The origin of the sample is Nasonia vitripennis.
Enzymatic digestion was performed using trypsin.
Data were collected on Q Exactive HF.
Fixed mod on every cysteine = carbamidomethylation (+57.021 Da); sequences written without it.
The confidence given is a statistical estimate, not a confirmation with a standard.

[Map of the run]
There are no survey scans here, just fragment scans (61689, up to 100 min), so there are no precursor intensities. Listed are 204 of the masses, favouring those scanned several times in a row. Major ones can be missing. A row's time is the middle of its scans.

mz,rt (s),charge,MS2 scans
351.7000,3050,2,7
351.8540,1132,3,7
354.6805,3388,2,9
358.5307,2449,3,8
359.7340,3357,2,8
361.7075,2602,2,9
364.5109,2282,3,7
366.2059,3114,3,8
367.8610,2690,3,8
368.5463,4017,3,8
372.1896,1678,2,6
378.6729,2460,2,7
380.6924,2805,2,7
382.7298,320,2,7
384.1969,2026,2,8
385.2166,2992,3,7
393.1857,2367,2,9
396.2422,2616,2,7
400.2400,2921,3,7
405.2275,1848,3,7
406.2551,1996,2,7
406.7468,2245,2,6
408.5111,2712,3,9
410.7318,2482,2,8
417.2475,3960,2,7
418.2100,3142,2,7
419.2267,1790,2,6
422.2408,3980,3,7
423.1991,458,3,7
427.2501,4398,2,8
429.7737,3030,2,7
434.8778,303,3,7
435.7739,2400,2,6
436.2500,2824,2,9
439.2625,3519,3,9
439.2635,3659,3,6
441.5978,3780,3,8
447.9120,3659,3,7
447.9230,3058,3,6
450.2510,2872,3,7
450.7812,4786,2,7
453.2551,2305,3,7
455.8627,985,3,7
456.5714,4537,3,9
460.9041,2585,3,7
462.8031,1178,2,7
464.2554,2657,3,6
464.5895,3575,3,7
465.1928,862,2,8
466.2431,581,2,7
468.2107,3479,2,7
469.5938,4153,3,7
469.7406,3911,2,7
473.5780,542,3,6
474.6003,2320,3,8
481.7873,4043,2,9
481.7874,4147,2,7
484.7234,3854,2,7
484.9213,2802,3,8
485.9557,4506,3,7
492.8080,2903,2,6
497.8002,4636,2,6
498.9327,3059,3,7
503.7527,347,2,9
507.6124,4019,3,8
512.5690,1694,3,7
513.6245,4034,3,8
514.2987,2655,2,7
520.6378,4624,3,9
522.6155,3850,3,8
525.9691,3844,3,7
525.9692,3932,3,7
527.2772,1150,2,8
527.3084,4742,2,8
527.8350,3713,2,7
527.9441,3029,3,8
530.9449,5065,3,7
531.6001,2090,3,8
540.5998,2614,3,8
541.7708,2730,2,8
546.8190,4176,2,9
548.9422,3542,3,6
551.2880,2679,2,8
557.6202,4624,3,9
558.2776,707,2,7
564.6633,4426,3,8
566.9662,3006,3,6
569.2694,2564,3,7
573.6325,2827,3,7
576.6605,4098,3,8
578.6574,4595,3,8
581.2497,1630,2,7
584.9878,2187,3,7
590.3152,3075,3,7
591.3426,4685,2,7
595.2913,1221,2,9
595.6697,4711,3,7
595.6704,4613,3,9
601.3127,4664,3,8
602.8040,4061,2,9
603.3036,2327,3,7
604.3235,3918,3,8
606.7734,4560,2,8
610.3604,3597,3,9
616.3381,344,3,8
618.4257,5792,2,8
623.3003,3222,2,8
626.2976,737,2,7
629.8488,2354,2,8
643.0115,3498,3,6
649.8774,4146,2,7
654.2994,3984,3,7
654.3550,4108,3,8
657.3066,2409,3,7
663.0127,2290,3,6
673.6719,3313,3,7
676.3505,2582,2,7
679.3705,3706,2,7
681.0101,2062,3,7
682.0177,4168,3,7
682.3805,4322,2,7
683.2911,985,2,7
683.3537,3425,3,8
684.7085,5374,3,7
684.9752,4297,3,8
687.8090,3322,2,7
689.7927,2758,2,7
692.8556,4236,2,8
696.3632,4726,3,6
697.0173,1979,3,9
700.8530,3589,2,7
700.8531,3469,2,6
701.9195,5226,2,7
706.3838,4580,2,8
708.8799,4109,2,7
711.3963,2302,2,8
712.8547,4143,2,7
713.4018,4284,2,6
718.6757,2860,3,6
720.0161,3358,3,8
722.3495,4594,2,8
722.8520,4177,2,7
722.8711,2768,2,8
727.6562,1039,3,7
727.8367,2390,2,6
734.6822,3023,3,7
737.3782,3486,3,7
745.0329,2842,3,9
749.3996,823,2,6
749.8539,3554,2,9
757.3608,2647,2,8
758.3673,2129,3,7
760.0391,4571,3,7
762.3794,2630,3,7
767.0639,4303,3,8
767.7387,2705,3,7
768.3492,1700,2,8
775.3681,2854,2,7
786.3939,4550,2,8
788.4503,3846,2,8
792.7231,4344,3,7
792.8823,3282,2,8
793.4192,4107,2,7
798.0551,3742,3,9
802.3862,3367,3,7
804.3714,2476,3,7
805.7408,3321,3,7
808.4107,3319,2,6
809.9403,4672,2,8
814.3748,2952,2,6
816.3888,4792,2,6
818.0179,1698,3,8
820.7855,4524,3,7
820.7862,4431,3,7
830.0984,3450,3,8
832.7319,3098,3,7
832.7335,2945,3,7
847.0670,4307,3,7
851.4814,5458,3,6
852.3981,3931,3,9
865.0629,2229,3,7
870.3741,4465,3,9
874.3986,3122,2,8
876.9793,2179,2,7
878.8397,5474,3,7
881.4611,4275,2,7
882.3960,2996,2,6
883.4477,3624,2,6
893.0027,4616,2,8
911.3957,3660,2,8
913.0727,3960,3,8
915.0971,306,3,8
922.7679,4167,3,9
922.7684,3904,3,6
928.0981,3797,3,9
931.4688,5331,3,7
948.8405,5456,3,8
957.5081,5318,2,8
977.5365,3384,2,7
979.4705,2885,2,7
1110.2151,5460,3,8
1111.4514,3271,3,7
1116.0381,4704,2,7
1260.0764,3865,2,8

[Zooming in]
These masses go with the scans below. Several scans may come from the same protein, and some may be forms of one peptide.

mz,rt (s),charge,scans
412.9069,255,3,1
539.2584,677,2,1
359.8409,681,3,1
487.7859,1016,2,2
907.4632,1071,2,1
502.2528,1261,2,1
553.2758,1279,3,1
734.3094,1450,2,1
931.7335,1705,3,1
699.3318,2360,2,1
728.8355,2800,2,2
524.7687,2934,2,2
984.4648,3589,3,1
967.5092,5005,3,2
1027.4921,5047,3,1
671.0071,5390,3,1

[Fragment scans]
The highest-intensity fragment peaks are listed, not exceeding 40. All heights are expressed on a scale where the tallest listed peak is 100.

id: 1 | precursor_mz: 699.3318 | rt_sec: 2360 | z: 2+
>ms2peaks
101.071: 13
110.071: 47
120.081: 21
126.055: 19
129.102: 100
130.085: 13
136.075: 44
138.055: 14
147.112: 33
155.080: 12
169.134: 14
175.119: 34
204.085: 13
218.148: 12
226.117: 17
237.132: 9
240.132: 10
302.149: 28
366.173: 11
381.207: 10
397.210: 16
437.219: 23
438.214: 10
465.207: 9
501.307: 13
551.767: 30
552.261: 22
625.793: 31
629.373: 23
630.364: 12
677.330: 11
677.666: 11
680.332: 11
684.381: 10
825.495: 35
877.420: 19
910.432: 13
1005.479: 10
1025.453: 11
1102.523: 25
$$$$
Fragment assignments:
147.112: y1 +K
218.148: y2 +A
381.207: y3 +Y
910.432: y8
1025.453: y9 +D
625.793: y11++ +PQ
129.102: y1-H2O
130.085: y1-NH3
101.071: immonium Q
120.081: immonium F
136.075: immonium Y
Candidate: FPQDQCAAVYAK [0.99]

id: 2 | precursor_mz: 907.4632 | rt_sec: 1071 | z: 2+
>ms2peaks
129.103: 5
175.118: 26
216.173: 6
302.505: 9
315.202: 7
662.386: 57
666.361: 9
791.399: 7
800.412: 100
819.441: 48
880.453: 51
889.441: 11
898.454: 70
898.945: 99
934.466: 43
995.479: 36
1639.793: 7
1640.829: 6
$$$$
Fragment assignments:
175.118: y1 +R
819.441: y8
934.466: y9 +D
800.412: y15++
666.361: b6
880.453: b8 +VD
995.479: b9 +D
1639.793: b16
791.399: y15-H2O++
898.454: parent-H2O++
898.945: parent-NH3++
Candidate: VDVSHKVDDSSGSIGRR [0.90]

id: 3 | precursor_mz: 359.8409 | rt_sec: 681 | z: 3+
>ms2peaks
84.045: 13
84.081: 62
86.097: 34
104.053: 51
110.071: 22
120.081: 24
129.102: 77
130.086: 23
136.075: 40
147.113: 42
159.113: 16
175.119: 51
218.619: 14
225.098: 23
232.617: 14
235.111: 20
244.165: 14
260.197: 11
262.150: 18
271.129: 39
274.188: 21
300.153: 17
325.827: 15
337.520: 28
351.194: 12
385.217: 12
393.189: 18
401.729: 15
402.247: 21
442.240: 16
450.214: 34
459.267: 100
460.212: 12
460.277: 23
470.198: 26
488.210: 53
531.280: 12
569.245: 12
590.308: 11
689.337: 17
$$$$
Fragment assignments:
175.119: y1 +R
274.188: y2 +V
402.247: y3 +Q
459.267: y4 +G
590.308: y5 +M
488.210: b4
385.217: y3-NH3
442.240: y4-NH3
470.198: b4-H2O
460.212: a4
84.045: immonium E-H2O
104.053: immonium M
Candidate: ERDSMGQVR [0.99]

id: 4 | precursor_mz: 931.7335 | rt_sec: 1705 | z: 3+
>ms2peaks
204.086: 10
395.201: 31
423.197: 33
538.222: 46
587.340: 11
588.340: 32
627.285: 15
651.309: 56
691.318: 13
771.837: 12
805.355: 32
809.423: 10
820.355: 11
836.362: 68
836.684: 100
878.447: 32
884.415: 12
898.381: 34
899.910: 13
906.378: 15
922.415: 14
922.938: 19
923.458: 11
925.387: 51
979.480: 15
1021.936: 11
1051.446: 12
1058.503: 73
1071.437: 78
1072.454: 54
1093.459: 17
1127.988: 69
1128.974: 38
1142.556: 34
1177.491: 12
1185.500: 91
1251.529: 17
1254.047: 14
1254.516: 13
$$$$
Fragment assignments:
691.318: y5
820.355: y6 +E
1093.459: y9 +GSE
1251.529: y11 +GT
1071.437: y18++
1127.988: y19++ +I
1185.500: y20++ +D
1254.047: y21++ +H
898.381: y23+++ +GE
423.197: b4
538.222: b5 +D
651.309: b6 +I
627.285: b11++
922.415: b17++
1051.446: b19++ +EE
1177.491: y10-NH3
395.201: a4
925.387: parent-H2O+++
Candidate: VGEHDITTERDCQGTGSEEICNER isolated at M+1 [0.90]

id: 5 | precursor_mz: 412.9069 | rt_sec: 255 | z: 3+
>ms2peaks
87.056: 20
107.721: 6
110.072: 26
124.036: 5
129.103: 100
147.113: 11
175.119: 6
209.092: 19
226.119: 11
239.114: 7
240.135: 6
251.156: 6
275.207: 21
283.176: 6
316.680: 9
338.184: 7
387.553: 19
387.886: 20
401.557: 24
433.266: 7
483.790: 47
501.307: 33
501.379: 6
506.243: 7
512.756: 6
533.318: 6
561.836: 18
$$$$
Fragment assignments:
147.113: y1 +K
275.207: y2 +K
501.307: y4 +PE
251.156: y4++
433.266: y7++ +HVK
483.790: y8++ +T
533.318: y9++ +V
561.836: y10++ +G
129.103: y1-H2O
87.056: a1
239.114: internal TH
338.184: internal VTH
110.072: immonium H
Candidate: NGVTHVKPEKK [0.99]

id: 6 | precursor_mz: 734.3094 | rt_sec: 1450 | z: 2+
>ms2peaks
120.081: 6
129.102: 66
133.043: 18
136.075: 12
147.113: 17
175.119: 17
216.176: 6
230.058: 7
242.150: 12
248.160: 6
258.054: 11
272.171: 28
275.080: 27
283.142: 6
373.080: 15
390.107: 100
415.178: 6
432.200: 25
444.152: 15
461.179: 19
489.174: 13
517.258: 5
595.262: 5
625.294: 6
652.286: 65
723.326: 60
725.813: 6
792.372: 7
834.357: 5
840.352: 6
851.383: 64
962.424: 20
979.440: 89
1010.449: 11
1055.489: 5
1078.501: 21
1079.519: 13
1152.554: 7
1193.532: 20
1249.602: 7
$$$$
Fragment assignments:
175.119: y1 +R
272.171: y2 +P
432.200: y3 +C
595.262: y4 +Y
652.286: y5 +G
723.326: y6 +A
851.383: y7 +Q
979.440: y8 +Q
1078.501: y9 +V
1193.532: y10 +D
275.080: b2 +CN
390.107: b3 +D
489.174: b4 +V
415.178: y3-NH3
834.357: y7-NH3
258.054: b2-NH3
373.080: b3-NH3
133.043: a1
461.179: a4
136.075: immonium Y
Candidate: CNDVQQAGYCPR [0.99]

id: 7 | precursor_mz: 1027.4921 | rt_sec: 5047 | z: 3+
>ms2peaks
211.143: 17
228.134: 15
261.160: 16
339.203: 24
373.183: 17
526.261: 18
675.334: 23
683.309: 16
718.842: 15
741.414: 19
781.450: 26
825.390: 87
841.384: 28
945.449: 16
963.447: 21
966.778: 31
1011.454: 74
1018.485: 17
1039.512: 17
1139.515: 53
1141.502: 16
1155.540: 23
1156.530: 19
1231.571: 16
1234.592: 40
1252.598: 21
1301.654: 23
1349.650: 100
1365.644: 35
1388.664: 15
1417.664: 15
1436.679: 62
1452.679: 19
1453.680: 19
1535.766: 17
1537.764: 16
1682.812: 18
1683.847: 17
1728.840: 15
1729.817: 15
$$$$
Fragment assignments: -
Candidate: no confident match

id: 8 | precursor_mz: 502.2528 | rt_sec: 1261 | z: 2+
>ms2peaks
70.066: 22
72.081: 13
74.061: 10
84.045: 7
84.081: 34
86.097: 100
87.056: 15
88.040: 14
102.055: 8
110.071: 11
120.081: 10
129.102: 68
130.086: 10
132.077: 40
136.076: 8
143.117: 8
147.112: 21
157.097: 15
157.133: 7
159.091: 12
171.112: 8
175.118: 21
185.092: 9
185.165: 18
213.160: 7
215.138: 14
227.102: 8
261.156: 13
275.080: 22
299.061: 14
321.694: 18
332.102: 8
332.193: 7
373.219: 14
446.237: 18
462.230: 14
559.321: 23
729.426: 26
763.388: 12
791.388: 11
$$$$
Fragment assignments:
147.112: y1 +K
261.156: y2 +N
332.193: y3 +A
446.237: y4 +N
559.321: y5 +I
729.426: y7 +GI
275.080: b2 +NC
332.102: b3 +G
129.102: y1-H2O
130.086: y1-NH3
87.056: a1
84.081: immonium K-NH3
86.097: immonium L/I
Candidate: NCGIINANK [0.99]

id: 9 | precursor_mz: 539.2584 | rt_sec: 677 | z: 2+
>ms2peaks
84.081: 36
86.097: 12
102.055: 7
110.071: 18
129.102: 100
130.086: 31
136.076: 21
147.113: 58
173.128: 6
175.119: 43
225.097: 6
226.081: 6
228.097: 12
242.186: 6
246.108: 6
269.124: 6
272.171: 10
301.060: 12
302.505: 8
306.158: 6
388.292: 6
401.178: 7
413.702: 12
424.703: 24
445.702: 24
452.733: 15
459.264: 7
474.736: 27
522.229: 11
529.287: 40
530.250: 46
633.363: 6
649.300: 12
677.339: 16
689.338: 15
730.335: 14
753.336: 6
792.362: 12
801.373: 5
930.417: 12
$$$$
Fragment assignments:
175.119: y1 +R
459.264: y4 +GQV
677.339: y6 +SM
792.362: y7 +D
474.736: y8++ +R
401.178: b3 +ERD
269.124: b2-NH3
102.055: a1
530.250: parent-H2O++
Candidate: ERDSMGQVR [0.99]

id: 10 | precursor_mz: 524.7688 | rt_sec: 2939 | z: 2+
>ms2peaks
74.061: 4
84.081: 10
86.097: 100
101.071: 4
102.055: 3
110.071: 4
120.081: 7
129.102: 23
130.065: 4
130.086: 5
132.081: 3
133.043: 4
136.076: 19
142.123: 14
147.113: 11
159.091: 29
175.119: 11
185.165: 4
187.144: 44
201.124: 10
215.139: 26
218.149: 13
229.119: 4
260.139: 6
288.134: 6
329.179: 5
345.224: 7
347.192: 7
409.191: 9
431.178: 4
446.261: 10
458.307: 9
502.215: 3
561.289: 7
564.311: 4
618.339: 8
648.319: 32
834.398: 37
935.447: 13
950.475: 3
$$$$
Fragment assignments:
147.113: y1 +K
218.149: y2 +A
347.192: y3 +E
446.261: y4 +V
561.289: y5 +D
648.319: y6 +S
834.398: y7 +W
935.447: y8 +T
215.139: b2 +IT
129.102: y1-H2O
130.086: y1-NH3
201.124: y2-NH3
329.179: y3-H2O
409.191: y7-NH3++
187.144: a2
229.119: internal VE
260.139: internal TW-CO
288.134: internal TW
431.178: internal SDVE
74.061: immonium T
84.081: immonium K-NH3
86.097: immonium L/I
102.055: immonium E
159.091: immonium W
Candidate: ITWSDVEAK [0.99]

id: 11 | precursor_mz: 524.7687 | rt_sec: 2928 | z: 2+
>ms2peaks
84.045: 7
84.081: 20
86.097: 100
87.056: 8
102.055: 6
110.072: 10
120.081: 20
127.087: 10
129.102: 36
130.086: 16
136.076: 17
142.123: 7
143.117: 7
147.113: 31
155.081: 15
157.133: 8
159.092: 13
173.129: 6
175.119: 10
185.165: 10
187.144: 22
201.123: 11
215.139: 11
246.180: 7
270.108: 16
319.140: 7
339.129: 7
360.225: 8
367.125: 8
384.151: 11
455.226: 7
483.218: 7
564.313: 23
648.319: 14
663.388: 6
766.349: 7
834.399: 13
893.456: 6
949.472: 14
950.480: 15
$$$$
Same precursor as scan 10 and at about the same time. The peaks in common include scan 10's b2, y1, y6 and y7.
Fragment assignments:
147.113: y1 +K
648.319: y6
834.399: y7 +W
215.139: b2 +IT
129.102: y1-H2O
130.086: y1-NH3
201.123: y2-NH3
187.144: a2
84.045: immonium E-H2O
84.081: immonium K-NH3
86.097: immonium L/I
102.055: immonium E
159.092: immonium W
Candidate: ITWSDVEAK [0.90]

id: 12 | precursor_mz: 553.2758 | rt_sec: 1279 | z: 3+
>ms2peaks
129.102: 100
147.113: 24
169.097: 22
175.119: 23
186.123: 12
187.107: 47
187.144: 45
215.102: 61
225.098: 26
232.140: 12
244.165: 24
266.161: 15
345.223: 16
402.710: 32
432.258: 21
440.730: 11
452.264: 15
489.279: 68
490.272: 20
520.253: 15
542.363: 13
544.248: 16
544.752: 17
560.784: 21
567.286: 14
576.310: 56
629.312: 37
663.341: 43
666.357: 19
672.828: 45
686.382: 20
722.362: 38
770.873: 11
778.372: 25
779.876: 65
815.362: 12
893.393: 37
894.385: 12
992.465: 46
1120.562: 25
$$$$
Relative to scan 2, the neutral mass is about 156.11 Da lighter. Recurring here: that scan's b6 and y1. Shifted by that mass, divided by the ion's charge: that scan's y8 to 663.341 (y7 here), y9 to 778.372 (y8 here), y15++ to 722.362 (y14++ here).
Fragment assignments:
175.119: y1 +R
232.140: y2 +G
345.223: y3 +I
432.258: y4 +S
489.279: y5 +G
576.310: y6 +S
663.341: y7 +S
778.372: y8 +D
893.393: y9 +D
992.465: y10 +V
1120.562: y11 +K
560.784: y11++
629.312: y12++ +H
672.828: y13++ +S
722.362: y14++ +V
779.876: y15++ +D
215.102: b2 +VD
666.357: b6
440.730: b8++ +VD
770.873: y15-H2O++
520.253: b5-H2O
187.107: a2
225.098: internal SH
266.161: internal HK
452.264: internal VSHK
Candidate: VDVSHKVDDSSGSIGR [0.99]

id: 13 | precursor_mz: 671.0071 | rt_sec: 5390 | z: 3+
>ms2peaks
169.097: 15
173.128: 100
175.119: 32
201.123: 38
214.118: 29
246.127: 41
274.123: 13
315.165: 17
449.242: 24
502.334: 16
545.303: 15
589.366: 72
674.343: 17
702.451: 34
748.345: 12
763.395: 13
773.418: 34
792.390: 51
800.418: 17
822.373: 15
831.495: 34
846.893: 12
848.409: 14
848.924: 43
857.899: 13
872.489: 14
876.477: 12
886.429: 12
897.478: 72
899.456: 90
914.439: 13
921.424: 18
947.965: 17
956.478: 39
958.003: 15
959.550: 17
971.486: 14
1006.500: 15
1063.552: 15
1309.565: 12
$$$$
Fragment assignments: -
Candidate: unassigned

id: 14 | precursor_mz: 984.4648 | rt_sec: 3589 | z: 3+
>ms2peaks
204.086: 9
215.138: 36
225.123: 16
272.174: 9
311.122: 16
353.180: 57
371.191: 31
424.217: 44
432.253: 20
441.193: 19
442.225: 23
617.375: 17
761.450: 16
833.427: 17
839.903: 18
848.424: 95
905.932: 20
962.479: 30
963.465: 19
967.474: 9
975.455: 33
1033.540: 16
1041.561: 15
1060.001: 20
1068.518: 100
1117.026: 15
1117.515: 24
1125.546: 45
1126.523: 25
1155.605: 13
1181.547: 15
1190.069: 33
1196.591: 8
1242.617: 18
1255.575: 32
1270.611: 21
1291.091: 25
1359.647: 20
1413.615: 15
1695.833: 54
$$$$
Fragment assignments:
432.253: y3 +KER
1041.561: y9
1155.605: y10 +N
1242.617: y11 +S
1695.833: y15
848.424: y15++
905.932: y16++ +D
962.479: y17++ +L
1068.518: y19++ +PD
1125.546: y20++ +N
1190.069: y21++ +E
1255.575: y22++ +M
1291.091: y23++ +A
371.191: b3 +EIQ
442.225: b4 +A
839.903: y15-NH3++
1060.001: y19-NH3++
1117.026: y20-NH3++
1181.547: y21-NH3++
225.123: b2-H2O
353.180: b3-H2O
424.217: b4-H2O
215.138: a2
441.193: internal PDLD
Candidate: EIQAMENPDLDPNNQSNGPNILDKER [0.90]

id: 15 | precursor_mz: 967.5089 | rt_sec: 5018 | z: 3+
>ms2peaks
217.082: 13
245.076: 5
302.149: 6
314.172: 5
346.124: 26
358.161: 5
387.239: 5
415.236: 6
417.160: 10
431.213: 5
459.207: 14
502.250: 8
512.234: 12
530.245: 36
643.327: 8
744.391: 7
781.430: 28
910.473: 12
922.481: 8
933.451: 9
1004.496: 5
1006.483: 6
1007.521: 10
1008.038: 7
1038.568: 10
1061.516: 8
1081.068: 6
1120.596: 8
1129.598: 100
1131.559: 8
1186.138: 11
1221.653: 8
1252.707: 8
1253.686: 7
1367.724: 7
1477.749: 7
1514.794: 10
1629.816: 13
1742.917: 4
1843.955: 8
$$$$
Fragment assignments:
781.430: y7
910.473: y8 +E
1038.568: y9 +K
1252.707: y11 +TL
1367.724: y12 +D
1514.794: y13 +F
1629.816: y14 +D
1742.917: y15 +I
1843.955: y16 +T
922.481: y16++
1081.068: y19++ +FGI
1129.598: y20++ +P
1186.138: y21++ +I
1221.653: y22++ +A
217.082: b2 +TD
346.124: b3 +E
459.207: b4 +I
530.245: b5 +A
643.327: b6 +I
1120.596: y20-H2O++
512.234: b5-H2O
1253.686: b12-H2O
431.213: a4
502.250: a5
245.076: internal DE
302.149: internal PFG
314.172: internal EIA
358.161: internal DEI
415.236: internal IPFG
Candidate: TDEIAIPFGITIDFDTLKEPHSATLR [0.99]

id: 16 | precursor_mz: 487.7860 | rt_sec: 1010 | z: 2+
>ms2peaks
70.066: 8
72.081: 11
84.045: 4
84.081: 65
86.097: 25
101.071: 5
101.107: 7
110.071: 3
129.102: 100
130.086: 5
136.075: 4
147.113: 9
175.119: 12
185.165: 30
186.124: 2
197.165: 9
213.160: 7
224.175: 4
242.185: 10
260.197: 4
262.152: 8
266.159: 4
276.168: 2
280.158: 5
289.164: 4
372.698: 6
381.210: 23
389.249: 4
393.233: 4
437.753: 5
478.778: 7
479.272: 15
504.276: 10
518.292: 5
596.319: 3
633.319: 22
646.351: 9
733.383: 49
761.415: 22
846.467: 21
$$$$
Fragment assignments:
175.119: y1 +R
276.168: y2 +T
389.249: y3 +L
518.292: y4 +E
646.351: y5 +Q
733.383: y6 +S
846.467: y7 +L
242.185: b2 +KL
224.175: b2-H2O
101.107: a1
478.778: parent-H2O++
479.272: parent-NH3++
84.045: immonium E-H2O
84.081: immonium K-NH3
86.097: immonium L/I
101.071: immonium Q
Candidate: KLSQELTR [0.99]

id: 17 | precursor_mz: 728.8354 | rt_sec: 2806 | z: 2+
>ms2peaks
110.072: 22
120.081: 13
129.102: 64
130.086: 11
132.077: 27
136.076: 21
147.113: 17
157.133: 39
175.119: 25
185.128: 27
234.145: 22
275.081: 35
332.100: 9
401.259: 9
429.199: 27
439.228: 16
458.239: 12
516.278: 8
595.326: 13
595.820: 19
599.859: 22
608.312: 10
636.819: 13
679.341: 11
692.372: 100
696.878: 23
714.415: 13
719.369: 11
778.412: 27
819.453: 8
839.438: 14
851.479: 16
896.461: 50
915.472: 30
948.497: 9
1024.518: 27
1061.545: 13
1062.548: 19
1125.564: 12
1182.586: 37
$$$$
Fragment assignments:
175.119: y1 +R
439.228: y3 +YT
692.372: y6 +PGV
839.438: y7 +F
896.461: y8 +G
1024.518: y9 +Q
1125.564: y10 +T
1182.586: y11 +G
275.081: b2 +NC
332.100: b3 +G
120.081: immonium F
136.076: immonium Y
Candidate: NCGTQGFPGVYTR [0.99]

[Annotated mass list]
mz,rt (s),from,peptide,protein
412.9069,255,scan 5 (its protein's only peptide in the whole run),NGVTHVKPEKK,Ferric-chelate reductase 1 homolog (A0A7M7H6F7) (rests on one peptide)
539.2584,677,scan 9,ERDSMGQVR,Glycine--tRNA ligase (A0A7M7GBT4)
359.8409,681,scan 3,ERDSMGQVR,Glycine--tRNA ligase (A0A7M7GBT4)
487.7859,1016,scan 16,KLSQELTR,Glycine--tRNA ligase (A0A7M7GBT4)
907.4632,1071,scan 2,VDVSHKVDDSSGSIGRR,Glycine--tRNA ligase (A0A7M7GBT4)
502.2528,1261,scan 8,NCGIINANK,CLIP domain-containing serine protease (A0A7M6UD29)
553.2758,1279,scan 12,VDVSHKVDDSSGSIGR,Glycine--tRNA ligase (A0A7M7GBT4)
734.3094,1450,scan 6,CNDVQQAGYCPR,Unkempt (A0A7M7LKL1)
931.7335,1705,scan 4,VGEHDITTERDCQGTGSEEICNER isolated at M+1,CLIP domain-containing serine protease (A0A7M6UD29)
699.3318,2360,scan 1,FPQDQCAAVYAK,CLIP domain-containing serine protease (A0A7M6UD29)
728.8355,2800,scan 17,NCGTQGFPGVYTR,CLIP domain-containing serine protease (A0A7M6UD29)
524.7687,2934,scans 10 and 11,ITWSDVEAK,Glycine--tRNA ligase (A0A7M7GBT4)
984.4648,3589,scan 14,EIQAMENPDLDPNNQSNGPNILDKER,Unkempt (A0A7M7LKL1)
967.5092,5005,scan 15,TDEIAIPFGITIDFDTLKEPHSATLR,Glycine--tRNA ligase (A0A7M7GBT4)
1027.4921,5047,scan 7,not assigned,-
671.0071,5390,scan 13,not assigned,-

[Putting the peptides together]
- Scans 1, 4, 8 and 17: 4 peptides of CLIP domain-containing serine protease (100115458, A0A7M6UD29). These scans cover residues 115-123, 185-208, 291-302 and 354-366 of its 380 residues.
- Scans 2, 3, 9, 10, 11, 12, 15 and 16: 6 peptides of Glycine--tRNA ligase (100123216, A0A7M7GBT4). These scans cover residues 637-661, 665-699 and 717-725 of its 737 residues.
- Scans 6 and 14: 2 peptides of Unkempt (A0A7M7LKL1). These scans cover residues 167-192 and 294-305 of its 808 residues.